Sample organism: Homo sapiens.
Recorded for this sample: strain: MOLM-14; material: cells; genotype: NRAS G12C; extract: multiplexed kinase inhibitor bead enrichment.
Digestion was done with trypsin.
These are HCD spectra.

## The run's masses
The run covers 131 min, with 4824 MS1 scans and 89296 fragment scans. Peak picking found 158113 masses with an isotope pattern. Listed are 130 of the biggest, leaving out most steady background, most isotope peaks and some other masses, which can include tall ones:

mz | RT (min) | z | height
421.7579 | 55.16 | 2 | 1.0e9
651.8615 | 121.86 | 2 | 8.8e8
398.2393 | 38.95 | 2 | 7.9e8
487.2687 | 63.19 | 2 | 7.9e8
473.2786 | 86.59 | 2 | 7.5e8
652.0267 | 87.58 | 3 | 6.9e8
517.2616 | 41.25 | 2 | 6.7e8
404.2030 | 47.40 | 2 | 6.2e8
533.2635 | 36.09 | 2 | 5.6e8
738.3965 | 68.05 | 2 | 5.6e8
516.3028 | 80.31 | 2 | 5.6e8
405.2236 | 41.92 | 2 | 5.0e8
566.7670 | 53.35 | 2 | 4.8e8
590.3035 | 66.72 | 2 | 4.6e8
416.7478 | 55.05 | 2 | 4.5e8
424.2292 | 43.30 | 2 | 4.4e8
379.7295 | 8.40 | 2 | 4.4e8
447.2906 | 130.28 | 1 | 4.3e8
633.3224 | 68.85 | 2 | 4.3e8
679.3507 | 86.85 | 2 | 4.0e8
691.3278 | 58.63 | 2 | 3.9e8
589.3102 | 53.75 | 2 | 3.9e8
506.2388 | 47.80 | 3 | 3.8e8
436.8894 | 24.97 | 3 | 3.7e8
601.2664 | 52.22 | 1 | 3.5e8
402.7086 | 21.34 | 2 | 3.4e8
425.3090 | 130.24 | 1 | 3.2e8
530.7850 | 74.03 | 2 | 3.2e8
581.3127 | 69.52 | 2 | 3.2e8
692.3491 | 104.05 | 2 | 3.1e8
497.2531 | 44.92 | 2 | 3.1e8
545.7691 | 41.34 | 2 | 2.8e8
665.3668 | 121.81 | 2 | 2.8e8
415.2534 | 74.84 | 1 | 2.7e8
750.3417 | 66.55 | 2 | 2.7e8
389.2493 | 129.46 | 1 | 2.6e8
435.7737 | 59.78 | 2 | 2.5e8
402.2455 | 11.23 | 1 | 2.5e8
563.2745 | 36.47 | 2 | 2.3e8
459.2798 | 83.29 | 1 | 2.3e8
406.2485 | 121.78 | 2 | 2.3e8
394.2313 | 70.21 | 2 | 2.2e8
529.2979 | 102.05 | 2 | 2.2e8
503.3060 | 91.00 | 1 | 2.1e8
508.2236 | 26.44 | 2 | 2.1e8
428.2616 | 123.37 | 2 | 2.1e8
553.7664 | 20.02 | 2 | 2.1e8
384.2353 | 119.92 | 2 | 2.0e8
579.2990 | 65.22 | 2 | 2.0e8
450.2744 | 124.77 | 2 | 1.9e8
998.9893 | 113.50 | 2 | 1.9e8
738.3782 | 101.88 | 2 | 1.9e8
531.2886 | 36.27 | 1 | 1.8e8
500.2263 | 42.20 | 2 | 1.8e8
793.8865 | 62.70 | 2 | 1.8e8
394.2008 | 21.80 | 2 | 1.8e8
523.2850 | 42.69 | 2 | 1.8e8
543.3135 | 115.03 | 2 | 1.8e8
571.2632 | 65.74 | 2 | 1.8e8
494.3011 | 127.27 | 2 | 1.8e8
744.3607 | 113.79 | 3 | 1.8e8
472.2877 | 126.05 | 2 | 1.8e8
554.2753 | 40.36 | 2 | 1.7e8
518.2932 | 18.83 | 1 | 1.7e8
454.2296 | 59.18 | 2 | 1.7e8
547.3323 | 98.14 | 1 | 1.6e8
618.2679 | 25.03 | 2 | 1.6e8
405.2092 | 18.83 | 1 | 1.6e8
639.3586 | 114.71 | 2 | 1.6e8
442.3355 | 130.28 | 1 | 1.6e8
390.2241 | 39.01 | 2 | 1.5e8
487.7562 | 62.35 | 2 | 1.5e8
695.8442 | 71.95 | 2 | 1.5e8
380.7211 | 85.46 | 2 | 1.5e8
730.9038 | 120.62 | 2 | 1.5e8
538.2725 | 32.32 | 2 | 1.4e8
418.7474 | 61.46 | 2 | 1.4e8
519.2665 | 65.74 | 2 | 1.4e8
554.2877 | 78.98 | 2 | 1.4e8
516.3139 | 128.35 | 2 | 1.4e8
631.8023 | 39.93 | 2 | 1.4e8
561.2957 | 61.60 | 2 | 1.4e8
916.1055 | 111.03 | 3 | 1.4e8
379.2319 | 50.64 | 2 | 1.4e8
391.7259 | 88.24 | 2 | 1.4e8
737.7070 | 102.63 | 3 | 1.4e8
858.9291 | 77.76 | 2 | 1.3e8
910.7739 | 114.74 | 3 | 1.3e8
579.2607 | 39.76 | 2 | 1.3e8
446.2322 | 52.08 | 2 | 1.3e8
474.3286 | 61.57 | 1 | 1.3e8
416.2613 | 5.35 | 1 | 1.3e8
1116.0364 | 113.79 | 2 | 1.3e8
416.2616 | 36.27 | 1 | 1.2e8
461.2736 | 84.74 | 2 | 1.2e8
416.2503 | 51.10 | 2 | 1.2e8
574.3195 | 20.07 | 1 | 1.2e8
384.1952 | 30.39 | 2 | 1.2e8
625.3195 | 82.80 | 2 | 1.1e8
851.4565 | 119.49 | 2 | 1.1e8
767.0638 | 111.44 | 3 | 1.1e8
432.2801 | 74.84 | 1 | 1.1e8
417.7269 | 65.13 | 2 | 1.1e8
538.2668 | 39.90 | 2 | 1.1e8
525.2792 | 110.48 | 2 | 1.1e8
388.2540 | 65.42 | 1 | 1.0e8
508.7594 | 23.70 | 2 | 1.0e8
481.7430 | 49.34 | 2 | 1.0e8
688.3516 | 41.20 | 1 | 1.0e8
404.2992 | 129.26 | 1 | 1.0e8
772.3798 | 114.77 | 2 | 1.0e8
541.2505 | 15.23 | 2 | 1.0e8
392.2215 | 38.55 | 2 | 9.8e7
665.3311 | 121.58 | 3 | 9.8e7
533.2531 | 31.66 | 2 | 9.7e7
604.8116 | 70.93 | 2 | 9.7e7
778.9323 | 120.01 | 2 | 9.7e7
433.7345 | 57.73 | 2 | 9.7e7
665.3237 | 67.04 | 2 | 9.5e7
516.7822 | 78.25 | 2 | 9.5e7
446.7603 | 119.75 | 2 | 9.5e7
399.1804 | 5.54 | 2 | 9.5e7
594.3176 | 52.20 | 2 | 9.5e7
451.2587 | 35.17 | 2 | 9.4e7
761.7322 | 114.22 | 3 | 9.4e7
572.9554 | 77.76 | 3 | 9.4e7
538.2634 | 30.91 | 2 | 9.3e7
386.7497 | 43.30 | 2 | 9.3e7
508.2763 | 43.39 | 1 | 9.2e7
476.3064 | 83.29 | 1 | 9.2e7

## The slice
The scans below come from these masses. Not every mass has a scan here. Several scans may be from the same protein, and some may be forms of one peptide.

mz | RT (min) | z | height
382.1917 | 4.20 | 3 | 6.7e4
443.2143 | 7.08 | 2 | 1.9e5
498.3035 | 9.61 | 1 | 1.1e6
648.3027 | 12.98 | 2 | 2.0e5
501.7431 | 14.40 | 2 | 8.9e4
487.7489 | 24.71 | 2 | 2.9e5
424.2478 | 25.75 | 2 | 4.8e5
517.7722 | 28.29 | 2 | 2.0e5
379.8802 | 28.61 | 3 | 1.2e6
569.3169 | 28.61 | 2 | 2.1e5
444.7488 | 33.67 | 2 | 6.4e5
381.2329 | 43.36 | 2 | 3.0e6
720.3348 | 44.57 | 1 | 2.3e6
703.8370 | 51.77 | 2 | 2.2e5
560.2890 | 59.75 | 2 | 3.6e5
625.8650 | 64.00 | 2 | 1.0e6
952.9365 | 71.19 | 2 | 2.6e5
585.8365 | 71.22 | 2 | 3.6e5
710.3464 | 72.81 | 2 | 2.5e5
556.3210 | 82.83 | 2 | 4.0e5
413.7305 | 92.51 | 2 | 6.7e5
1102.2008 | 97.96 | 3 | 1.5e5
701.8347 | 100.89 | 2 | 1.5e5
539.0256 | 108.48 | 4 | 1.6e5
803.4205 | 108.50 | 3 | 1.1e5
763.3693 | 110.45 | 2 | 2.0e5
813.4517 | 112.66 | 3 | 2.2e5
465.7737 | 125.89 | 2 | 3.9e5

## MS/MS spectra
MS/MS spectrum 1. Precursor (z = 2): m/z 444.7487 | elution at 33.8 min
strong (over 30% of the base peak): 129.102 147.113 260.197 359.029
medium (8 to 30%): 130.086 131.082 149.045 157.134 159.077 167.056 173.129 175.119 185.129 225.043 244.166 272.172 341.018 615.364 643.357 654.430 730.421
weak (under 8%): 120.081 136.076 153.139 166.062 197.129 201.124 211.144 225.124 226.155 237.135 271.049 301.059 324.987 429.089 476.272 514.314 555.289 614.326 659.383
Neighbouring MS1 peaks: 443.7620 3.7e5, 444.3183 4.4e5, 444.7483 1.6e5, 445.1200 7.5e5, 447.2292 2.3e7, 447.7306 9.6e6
Ions assigned: 131.082 = a2, 159.077 = b2, 175.119 = y1, 659.383 = y6, 730.421 = y7
Match: SAAGNSILR (confidence 0.80); else TGAAGDRLK (confidence 0.05)
Different peptides fit this precursor.

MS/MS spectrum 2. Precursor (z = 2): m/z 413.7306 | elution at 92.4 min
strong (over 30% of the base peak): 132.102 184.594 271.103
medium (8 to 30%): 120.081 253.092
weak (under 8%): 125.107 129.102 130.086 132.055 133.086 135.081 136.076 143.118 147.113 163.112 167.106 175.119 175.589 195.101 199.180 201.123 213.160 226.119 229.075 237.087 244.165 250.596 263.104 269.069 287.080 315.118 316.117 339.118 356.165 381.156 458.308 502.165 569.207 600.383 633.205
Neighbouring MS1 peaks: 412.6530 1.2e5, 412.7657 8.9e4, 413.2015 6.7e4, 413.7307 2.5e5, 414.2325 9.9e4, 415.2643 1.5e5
Ions assigned: no ion series assigned
Match: no peptide assigned

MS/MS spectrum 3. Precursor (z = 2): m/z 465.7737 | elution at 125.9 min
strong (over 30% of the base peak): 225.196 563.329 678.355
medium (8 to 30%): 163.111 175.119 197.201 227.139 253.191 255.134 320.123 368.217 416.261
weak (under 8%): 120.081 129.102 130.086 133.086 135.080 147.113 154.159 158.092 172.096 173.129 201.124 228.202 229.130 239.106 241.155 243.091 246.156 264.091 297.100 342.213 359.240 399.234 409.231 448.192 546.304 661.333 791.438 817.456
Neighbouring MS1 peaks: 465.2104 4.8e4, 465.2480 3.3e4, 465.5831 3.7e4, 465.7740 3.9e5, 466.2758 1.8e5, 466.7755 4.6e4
Ions assigned: no ion series assigned
Match: no confident match

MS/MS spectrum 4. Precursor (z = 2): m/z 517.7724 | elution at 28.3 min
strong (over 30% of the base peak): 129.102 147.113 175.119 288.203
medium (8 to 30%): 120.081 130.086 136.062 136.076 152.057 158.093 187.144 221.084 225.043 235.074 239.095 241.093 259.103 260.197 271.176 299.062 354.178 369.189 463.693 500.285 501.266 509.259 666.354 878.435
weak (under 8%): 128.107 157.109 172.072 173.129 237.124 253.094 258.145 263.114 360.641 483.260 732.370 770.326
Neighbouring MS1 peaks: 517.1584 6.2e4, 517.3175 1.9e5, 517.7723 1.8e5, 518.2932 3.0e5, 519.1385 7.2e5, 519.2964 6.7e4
Ions assigned: 136.076 = immonium Y, 157.109 = y1-H2O, 158.093 = y1-NH3, 175.119 = y1, 369.189 = b3, 509.259 = precursor-NH3++, 666.354 = y5, 732.370 = b6, 878.435 = y7
Match: RPDSYLQR (confidence 0.99)

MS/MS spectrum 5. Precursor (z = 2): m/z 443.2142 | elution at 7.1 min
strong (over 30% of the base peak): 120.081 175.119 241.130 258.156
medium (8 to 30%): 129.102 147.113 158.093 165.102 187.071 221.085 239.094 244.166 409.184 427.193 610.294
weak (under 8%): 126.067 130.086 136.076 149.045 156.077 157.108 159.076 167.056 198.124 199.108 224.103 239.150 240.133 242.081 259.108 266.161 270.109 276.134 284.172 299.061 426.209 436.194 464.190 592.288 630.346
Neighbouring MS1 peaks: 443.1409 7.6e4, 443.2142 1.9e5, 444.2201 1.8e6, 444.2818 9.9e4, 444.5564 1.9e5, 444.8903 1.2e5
Ions assigned: 120.081 = immonium F, 129.102 = y1-H2O, 130.086 = y1-NH3, 147.113 = y1, 259.108 = b2-NH3, 266.161 = y2-H2O, 276.134 = b2, 284.172 = y2, 592.288 = y5-H2O, 610.294 = y5
Match: FQPNDHK (confidence 0.80)

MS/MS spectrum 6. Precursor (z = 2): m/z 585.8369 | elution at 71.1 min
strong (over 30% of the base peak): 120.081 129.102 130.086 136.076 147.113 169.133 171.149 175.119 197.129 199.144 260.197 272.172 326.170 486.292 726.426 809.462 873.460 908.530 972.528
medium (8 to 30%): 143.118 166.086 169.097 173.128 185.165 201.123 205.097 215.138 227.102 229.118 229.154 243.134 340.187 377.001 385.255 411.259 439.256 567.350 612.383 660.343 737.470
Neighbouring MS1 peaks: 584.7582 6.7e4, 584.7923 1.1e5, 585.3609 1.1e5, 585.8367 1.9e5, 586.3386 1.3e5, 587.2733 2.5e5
Ions assigned: 171.149 = a2, 175.119 = y1, 199.144 = b2, 272.172 = y2, 385.255 = y3, 612.383 = y5, 726.426 = y6, 809.462 = y7-CH4SO, 873.460 = y7, 908.530 = y8-CH4SO, 972.528 = y8
Match: VVVM(ox)NNILPR (confidence 0.99)

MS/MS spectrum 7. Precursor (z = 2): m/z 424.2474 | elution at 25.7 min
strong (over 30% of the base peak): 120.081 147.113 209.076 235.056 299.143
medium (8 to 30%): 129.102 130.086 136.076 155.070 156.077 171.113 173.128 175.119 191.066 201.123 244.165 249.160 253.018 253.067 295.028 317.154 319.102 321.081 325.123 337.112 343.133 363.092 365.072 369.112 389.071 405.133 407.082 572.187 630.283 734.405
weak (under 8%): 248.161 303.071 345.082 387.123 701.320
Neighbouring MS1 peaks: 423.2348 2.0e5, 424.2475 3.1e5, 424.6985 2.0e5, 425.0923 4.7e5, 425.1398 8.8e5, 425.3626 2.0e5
Ions assigned: 129.102 = y1-H2O, 130.086 = y1-NH3, 147.113 = y1, 171.113 = b2, 248.161 = y2, 734.405 = y7
Match: LGSQTLTK (confidence 0.90)

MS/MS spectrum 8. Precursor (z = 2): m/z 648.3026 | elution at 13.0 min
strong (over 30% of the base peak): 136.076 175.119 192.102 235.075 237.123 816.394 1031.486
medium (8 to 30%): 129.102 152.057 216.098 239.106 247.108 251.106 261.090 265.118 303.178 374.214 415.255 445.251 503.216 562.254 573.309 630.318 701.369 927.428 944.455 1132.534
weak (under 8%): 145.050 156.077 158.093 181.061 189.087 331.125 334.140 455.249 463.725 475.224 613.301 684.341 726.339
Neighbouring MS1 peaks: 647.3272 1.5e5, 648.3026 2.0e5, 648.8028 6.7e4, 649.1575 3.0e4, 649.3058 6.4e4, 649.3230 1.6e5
Ions assigned: 136.076 = immonium Y, 158.093 = y1-NH3, 175.119 = y1, 189.087 = internal-TS, 216.098 = internal-SQ, 237.123 = a2, 247.108 = b2-H2O, 265.118 = b2, 303.178 = y2, 331.125 = internal-SQD, 334.140 = b3-H2O, 374.214 = y3, 445.251 = y4, 463.725 = y8-H2O++, 573.309 = y5, 684.341 = y6-NH3, 701.369 = y6, 816.394 = y7, 927.428 = y8-NH3, 944.455 = y8, 1031.486 = y9, 1132.534 = y10
Match: YTSQDQQAAQR (confidence 0.99)

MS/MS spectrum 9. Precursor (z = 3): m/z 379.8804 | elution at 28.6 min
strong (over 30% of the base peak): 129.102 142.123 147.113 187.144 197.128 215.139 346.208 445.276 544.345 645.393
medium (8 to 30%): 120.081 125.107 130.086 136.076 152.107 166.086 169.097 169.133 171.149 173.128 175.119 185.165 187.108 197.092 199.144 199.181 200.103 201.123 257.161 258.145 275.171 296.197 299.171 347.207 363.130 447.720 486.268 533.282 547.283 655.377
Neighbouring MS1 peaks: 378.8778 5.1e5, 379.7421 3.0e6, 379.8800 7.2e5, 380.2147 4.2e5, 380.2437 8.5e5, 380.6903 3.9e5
Ions assigned: 129.102 = y1-H2O, 130.086 = y1-NH3, 147.113 = y1, 199.181 = a2, 447.720 = y7-NH3++
Match: ILQEHEQIK (confidence 0.40); else ILQEHEIQK (confidence 0.20)
The peaks leave doubt about the order of one residue pair.

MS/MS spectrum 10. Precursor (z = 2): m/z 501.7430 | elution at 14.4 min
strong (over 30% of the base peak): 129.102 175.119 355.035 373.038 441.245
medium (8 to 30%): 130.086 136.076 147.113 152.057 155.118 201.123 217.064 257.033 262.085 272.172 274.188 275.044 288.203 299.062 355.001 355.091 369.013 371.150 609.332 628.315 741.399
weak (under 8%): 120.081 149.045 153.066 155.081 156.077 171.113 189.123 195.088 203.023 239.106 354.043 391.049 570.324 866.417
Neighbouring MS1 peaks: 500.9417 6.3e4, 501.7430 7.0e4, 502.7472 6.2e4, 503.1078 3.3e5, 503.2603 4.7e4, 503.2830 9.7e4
Ions assigned: 175.119 = y1, 262.085 = b2, 272.172 = y2, 628.315 = y5, 741.399 = y6
Match: M(ox)NLNQNPR (confidence 0.65)

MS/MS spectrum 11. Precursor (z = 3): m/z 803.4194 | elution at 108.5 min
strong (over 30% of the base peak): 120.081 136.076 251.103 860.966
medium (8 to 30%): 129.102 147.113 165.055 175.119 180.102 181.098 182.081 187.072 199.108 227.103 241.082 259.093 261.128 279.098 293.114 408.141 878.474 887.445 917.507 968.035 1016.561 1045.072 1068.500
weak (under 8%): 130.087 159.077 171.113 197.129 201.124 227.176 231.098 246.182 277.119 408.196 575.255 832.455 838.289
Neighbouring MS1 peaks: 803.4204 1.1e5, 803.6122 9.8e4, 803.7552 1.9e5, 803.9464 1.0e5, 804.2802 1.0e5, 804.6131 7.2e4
Ions assigned: 120.081 = immonium F, 129.102 = y1-H2O, 130.087 = y1-NH3, 147.113 = y1, 246.182 = y2, 832.455 = y16++, 860.966 = y17++, 887.445 = y9, 917.507 = y18++, 968.035 = y19++, 1016.561 = y20++, 1045.072 = y21++
Match: GDFGPTLGLLRPAPEPEAEGSAVK (confidence 0.90)

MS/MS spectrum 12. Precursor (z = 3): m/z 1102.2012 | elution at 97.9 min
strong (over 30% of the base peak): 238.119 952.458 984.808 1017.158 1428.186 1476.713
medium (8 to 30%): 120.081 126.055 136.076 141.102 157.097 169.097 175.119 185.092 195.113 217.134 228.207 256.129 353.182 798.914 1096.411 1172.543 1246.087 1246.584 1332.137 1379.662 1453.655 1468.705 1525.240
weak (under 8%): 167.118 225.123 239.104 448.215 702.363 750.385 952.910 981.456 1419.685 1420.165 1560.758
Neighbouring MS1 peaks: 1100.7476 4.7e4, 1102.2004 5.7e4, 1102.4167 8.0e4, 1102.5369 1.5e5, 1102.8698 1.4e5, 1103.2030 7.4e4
Ions assigned: 120.081 = immonium F, 136.076 = immonium Y, 141.102 = internal-PA-CO, 157.097 = a2, 167.118 = internal-PP-CO, 169.097 = internal-PA, 175.119 = y1, 185.092 = b2, 195.113 = internal-PP, 238.119 = b3-H2O, 256.129 = b3, 353.182 = b4, 448.215 = y4, 1017.158 = y31+++, 1172.543 = y24++, 1246.087 = y25++, 1246.584 = y25++ iso1, 1379.662 = y28++, 1428.186 = y29++, 1453.655 = y15, 1476.713 = y30++, 1525.240 = y31++, 1560.758 = y32++
Match: SPAPPPPAVFPAARPEPGDGLSSPAGGSYETGDR (confidence 0.90)

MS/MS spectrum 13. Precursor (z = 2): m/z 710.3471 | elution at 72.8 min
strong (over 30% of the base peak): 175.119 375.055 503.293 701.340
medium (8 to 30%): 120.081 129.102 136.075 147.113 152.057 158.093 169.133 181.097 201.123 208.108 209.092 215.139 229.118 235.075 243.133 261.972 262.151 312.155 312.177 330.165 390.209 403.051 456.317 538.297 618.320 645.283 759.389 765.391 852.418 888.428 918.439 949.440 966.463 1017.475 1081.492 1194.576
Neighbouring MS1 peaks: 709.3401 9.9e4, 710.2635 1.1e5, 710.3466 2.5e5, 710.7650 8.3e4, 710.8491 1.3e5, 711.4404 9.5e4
Ions assigned: 120.081 = immonium F, 158.093 = y1-NH3, 175.119 = y1, 201.123 = internal-ID-CO, 208.108 = b2-H2O, 209.092 = b2-NH3, 229.118 = internal-ID, 262.151 = y2, 390.209 = y3, 503.293 = y4, 618.320 = y5, 701.340 = precursor-H2O++, 765.391 = y6, 852.418 = y7, 949.440 = y8-NH3, 966.463 = y8, 1081.492 = y9, 1194.576 = y10
Match: QPIDNSFDIQSR (confidence 0.99)

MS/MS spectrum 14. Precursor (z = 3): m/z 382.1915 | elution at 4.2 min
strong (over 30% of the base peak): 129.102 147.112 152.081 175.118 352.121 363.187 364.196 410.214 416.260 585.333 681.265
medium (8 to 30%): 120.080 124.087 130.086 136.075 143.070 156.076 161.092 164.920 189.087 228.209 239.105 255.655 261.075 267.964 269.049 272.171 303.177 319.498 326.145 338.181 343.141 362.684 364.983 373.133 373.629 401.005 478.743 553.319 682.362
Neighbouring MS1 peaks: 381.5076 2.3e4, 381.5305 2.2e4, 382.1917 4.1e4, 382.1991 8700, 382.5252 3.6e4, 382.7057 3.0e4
Ions assigned: 161.092 = a2, 175.118 = y1, 189.087 = b2, 303.177 = y2, 319.498 = y7+++, 326.145 = b3, 410.214 = y6++, 416.260 = y3, 478.743 = y7++, 553.319 = y4, 682.362 = y5
Match: STHHEHLQR (confidence 0.99)

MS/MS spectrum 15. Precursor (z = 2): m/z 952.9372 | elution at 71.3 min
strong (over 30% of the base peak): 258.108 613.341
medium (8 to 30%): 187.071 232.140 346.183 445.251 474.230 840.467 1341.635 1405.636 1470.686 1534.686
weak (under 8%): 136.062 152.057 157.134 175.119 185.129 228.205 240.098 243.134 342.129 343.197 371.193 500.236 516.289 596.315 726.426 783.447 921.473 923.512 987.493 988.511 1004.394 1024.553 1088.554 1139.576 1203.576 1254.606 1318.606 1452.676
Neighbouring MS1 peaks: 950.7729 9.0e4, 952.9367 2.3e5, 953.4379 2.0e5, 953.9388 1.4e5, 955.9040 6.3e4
Ions assigned: 157.134 = internal-AI-CO, 175.119 = y1, 185.129 = internal-AI, 187.071 = b2, 232.140 = y2, 240.098 = b3-H2O, 243.134 = internal-IE, 258.108 = b3, 343.197 = a4, 346.183 = y3, 371.193 = b4, 445.251 = y4, 500.236 = b5, 516.289 = y5, 596.315 = y6-NH3, 613.341 = y6, 726.426 = y7, 783.447 = y8, 840.467 = y9, 1024.553 = y11-CH4SO, 1088.554 = y11, 1139.576 = y12-CH4SO, 1203.576 = y12, 1254.606 = y13-CH4SO, 1318.606 = y13, 1341.635 = y14-CH4SO, 1405.636 = y14, 1470.686 = y15-CH4SO, 1534.686 = y15
Match: GEAIESDDTM(ox)GGIPAVNGR (confidence 0.99)

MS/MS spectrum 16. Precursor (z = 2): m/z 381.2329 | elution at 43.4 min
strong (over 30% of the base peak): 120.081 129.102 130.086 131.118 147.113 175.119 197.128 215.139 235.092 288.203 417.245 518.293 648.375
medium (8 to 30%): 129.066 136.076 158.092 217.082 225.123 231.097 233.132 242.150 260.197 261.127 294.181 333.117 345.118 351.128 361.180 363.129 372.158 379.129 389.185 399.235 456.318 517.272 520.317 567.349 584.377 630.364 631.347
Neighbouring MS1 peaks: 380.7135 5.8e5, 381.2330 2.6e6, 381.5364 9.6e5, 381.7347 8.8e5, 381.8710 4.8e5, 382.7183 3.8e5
Ions assigned: 129.102 = y1-H2O, 130.086 = y1-NH3, 147.113 = y1, 242.150 = b3, 260.197 = y2, 389.185 = b4, 456.318 = y4-CH4SO, 520.317 = y4, 584.377 = y6-CH4SO, 631.347 = y6-NH3, 648.375 = y6
Match: IAGM(ox)LLK (confidence 0.99)

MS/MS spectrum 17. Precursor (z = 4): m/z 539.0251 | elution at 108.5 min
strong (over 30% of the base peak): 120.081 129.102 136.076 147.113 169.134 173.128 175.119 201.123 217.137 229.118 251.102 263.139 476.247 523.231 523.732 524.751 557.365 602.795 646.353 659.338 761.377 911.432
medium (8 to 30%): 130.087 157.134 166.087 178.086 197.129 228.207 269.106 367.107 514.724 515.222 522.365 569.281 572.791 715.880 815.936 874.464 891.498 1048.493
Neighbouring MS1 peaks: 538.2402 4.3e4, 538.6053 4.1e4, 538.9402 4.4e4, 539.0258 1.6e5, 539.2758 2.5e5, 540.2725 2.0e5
Ions assigned: 136.076 = immonium Y, 175.119 = y1, 217.137 = a2, 524.751 = y8++, 569.281 = y4, 602.795 = y10++, 659.338 = y11++, 715.880 = y12++, 815.936 = y14++, 911.432 = y7, 1048.493 = y8
Match: IMDYSLLLGVHNIDQHER (confidence 0.90)

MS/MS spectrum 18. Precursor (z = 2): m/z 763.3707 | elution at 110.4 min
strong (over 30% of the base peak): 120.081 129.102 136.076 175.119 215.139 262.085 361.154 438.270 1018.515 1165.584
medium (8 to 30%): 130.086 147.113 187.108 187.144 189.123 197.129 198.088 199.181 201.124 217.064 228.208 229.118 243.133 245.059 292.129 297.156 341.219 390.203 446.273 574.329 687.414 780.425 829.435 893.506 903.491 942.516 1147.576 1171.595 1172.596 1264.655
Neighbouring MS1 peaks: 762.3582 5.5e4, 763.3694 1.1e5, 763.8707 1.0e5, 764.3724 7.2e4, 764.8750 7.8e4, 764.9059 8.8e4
Ions assigned: 120.081 = immonium F, 175.119 = y1, 198.088 = b2-CH4SO, 201.124 = internal-LS, 229.118 = internal-DL, 245.059 = b2-NH3, 262.085 = b2, 297.156 = b3-CH4SO, 361.154 = b3, 446.273 = y4, 574.329 = y5, 687.414 = y6, 903.491 = y8, 1018.515 = y9, 1147.576 = y10-H2O, 1165.584 = y10, 1264.655 = y11
Match: M(ox)NVFDTDLQALSR (confidence 0.99)

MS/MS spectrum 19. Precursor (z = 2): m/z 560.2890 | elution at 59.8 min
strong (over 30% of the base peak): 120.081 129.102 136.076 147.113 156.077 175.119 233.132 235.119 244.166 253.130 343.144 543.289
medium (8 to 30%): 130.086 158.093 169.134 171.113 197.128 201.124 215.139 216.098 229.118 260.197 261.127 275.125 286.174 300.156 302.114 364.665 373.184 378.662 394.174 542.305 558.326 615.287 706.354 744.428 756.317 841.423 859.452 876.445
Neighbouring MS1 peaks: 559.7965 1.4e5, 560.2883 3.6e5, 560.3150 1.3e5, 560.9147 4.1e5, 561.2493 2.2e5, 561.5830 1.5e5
Ions assigned: 129.102 = y1-H2O, 130.086 = y1-NH3, 147.113 = y1, 197.128 = b2-CH4SO, 233.132 = a2, 244.166 = y2, 261.127 = b2, 558.326 = y6, 744.428 = y8, 859.452 = y9
Match: M(ox)LDSVGGSLPK (confidence 0.99)

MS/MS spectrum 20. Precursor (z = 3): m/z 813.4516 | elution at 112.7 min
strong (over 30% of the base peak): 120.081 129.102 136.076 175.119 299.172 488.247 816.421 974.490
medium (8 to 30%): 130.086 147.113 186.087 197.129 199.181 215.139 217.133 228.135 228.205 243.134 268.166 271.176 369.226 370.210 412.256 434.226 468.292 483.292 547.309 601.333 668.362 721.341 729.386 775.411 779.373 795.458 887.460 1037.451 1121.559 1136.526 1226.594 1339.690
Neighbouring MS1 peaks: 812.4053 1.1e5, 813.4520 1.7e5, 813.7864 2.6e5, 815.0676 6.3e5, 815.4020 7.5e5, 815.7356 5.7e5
Ions assigned: 120.081 = immonium F, 175.119 = y1, 186.087 = b3, 268.166 = internal-PLG, 271.176 = a4, 299.172 = b4, 412.256 = b5, 483.292 = b6, 488.247 = y4, 601.333 = y5, 729.386 = y6, 816.421 = y7, 887.460 = y8, 974.490 = y9, 1121.559 = y10
Match: GGALLAVKPLGPTAAFSASQIPSER (confidence 0.99)

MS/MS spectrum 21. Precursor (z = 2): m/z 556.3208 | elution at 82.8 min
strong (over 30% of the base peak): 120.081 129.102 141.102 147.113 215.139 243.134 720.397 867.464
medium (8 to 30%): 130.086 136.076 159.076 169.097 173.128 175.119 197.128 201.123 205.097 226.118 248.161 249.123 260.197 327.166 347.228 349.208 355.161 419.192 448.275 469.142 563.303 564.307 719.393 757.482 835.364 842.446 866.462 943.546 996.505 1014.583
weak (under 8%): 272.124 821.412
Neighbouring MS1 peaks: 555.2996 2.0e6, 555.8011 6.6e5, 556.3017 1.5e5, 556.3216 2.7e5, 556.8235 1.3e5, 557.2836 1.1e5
Ions assigned: 129.102 = y1-H2O, 130.086 = y1-NH3, 141.102 = a2, 147.113 = y1, 169.097 = b2, 226.118 = b3, 260.197 = y2, 327.166 = a4, 347.228 = y3, 355.161 = b4, 757.482 = y7, 943.546 = y9, 1014.583 = y10
Match: PAGEPSLLSIK (confidence 0.99)

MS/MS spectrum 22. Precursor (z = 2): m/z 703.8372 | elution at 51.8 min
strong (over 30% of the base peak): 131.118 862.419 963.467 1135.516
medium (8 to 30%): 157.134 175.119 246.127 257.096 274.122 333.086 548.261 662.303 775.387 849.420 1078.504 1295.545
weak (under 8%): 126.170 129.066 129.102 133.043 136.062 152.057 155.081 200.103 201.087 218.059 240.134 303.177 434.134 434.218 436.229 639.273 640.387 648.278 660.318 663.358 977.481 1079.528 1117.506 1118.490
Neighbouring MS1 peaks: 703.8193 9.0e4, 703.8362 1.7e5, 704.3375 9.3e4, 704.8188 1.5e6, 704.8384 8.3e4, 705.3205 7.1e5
Ions assigned: 129.066 = b2, 175.119 = y1, 200.103 = b3, 436.229 = y4, 663.358 = y7, 849.420 = y9, 977.481 = y10
Match: GAAETQGEGAVGGFR (confidence 0.99)
Probable co-eluting peptide: LC(cam)GDTSLNNMQR, charge 2, m/z 704.82; its peaks: 274.122 = b2, 303.177 = y2, 434.218 = y3, 548.261 = y4, 662.303 = y5, 775.387 = y6, 862.419 = y7, 963.467 = y8, 1135.516 = y10, 1295.545 = y11

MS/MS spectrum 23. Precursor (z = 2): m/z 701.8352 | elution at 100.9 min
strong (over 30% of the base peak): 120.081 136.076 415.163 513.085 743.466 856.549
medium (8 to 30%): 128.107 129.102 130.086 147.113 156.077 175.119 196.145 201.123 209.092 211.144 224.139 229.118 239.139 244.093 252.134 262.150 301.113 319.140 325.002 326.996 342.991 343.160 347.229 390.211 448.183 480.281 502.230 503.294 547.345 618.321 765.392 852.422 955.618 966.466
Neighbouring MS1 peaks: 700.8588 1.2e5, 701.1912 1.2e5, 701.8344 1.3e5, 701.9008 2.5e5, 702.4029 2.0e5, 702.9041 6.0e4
Against scan 13, this peptide measures about 17.02 Da lighter. The peaks in common include scan 13's y1, y2, y3, y4, y5, y6, y7 and y8.
Ions assigned: 120.081 = immonium F, 175.119 = y1, 209.092 = b2, 262.150 = y2, 343.160 = internal-IDN, 390.211 = y3, 503.294 = y4, 618.321 = y5, 765.392 = y6, 852.422 = y7, 966.466 = y8
Match: (pyro)-QPIDNSFDIQSR (confidence 0.99)
Probable co-eluting peptide: FGNEVIPVTVTVK, charge 2, m/z 701.90; its peaks: 147.113 = y1, 319.140 = b3, 347.229 = y3, 448.183 = b4, 547.345 = y5, 743.466 = y7, 856.549 = y8, 955.618 = y9

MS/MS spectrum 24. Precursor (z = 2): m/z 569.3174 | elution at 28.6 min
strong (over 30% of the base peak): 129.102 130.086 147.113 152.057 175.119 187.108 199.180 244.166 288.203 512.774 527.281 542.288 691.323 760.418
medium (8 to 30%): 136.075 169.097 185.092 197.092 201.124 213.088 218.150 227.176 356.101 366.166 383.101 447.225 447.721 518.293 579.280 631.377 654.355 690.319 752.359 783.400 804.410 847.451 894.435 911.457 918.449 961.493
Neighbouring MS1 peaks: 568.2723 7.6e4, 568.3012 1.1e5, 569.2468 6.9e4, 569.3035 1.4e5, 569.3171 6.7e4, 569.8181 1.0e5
Ions assigned: 129.102 = y1-H2O, 130.086 = y1-NH3, 147.113 = y1, 199.180 = a2, 227.176 = b2, 447.225 = y7-H2O++, 447.721 = y7-NH3++, 512.774 = y8++, 654.355 = y5, 783.400 = y6, 894.435 = y7-NH3, 911.457 = y7
Match: ILQEHEQIK (confidence 0.99)

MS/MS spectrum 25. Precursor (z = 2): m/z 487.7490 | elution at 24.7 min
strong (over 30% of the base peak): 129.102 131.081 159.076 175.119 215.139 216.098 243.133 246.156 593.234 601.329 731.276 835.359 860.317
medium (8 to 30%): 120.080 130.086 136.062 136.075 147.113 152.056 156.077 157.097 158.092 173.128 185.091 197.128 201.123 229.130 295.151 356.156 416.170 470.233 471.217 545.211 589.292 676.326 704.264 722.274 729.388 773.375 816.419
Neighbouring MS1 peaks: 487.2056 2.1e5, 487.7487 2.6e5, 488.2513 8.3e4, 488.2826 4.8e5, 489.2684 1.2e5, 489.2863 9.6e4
Compared with scan 20, the neutral mass is about 1463.85 Da lighter. Shared peaks include scan 20's y1, y5, y6 and y7.
Ions assigned: 131.081 = a2, 158.092 = y1-NH3, 159.076 = b2, 175.119 = y1, 356.156 = b4-H2O, 470.233 = y4-H2O, 471.217 = y4-NH3, 601.329 = y5, 729.388 = y6, 816.419 = y7
Match: SASQIPSER (confidence 0.99)

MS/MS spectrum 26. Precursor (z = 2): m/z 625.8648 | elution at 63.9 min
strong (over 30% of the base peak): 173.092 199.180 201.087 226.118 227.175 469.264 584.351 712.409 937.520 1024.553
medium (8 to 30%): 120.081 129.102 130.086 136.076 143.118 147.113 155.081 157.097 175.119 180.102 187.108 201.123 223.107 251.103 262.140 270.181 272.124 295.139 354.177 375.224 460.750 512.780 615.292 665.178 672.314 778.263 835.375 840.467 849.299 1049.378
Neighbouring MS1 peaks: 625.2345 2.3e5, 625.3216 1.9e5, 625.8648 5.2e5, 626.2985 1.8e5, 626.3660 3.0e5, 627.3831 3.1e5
Ions assigned: 175.119 = y1, 199.180 = a2, 201.123 = internal-LS, 226.118 = internal-PQ, 227.175 = b2, 354.177 = internal-PQQ, 460.750 = y8-NH3++, 469.264 = y8++, 512.780 = y9++, 584.351 = y5, 712.409 = y6, 840.467 = y7, 937.520 = y8, 1024.553 = y9
Match: LLSPQQPALQR (confidence 0.99)
Probable co-eluting peptide: GVLM(ox)YGPPGC(cam)GK, charge 2, m/z 626.30; its peaks: 147.113 = y1, 157.097 = b2, 270.181 = b3, 615.292 = y6, 672.314 = y7, 835.375 = y8

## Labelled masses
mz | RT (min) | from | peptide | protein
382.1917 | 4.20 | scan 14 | STHHEHLQR | MAP3K4
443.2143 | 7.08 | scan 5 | FQPNDHK (uncertain) | MAP3K4, if the peptide is right
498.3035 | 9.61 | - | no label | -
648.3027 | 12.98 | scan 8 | YTSQDQQAAQR | GIMAP2
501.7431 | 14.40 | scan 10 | M(ox)NLNQNPR (uncertain) | PIP5K1C (or a close relative), if the peptide is right
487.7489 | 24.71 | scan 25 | SASQIPSER | PIP5K1C
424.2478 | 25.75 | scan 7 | LGSQTLTK | GIMAP2
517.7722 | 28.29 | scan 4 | RPDSYLQR | SPNS3
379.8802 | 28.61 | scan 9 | ILQEHEQIK (only a guess) | EIF3A, if the peptide is right
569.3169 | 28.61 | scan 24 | ILQEHEQIK | EIF3A
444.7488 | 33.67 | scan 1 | SAAGNSILR (uncertain) | GIMAP2, if the peptide is right
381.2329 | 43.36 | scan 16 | IAGM(ox)LLK | MAP3K4
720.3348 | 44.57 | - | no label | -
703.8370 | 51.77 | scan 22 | GAAETQGEGAVGGFR | SPNS3
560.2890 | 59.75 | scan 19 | M(ox)LDSVGGSLPK | MAP3K4
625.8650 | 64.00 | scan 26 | LLSPQQPALQR | MEF2D
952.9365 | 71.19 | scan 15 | GEAIESDDTM(ox)GGIPAVNGR | PIP5K1C
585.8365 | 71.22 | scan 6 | VVVM(ox)NNILPR | PIP5K1C
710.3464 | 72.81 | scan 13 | QPIDNSFDIQSR | MAP3K4
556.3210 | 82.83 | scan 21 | PAGEPSLLSIK | MAP3K4
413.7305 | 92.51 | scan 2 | no label | -
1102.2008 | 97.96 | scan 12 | SPAPPPPAVFPAARPEPGDGLSSPAGGSYETGDR | MEF2D
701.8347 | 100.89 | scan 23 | (pyro)-QPIDNSFDIQSR | MAP3K4
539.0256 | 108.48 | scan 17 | IMDYSLLLGVHNIDQHER | PIP5K1C
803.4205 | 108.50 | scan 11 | GDFGPTLGLLRPAPEPEAEGSAVK | MEF2D
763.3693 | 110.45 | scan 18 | M(ox)NVFDTDLQALSR | ATP2A3
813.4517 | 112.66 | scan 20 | GGALLAVKPLGPTAAFSASQIPSER | PIP5K1C
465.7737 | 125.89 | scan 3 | no label | -

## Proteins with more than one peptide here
- Scans 4 and 22: 2 peptides of Protein spinster homolog 3 (SPNS3, Q6ZMD2). These scans cover residues 230-244 and 435-442 of its 512 residues.
- Scans 6, 15, 17, 20 and 25: 5 peptides of Phosphatidylinositol 4-phosphate 5-kinase type-1 gamma (PIP5K1C, O60331). These scans cover residues 235-244, 314-331, 368-386 and 460-484 of its 668 residues. Scan 10 may belong here too.
- Scans 7 and 8: 2 peptides of GTPase IMAP family member 2 (GIMAP2, Q9UG22). These scans cover residues 52-59 and 118-128 of its 337 residues. Scan 1 may belong here too.
- Scans 11, 12 and 26: 3 peptides of Myocyte-specific enhancer factor 2D (MEF2D, Q14814). These scans cover residues 178-188, 450-483 and 488-511 of its 521 residues.
- Scans 13, 14, 16, 19, 21 and 23: 5 peptides of Mitogen-activated protein kinase kinase kinase 4 (MAP3K4, Q9Y6R4). These scans cover residues 166-176, 338-346, 476-487, 639-649 and 754-760 of its 1608 residues. Scan 5 may belong here too.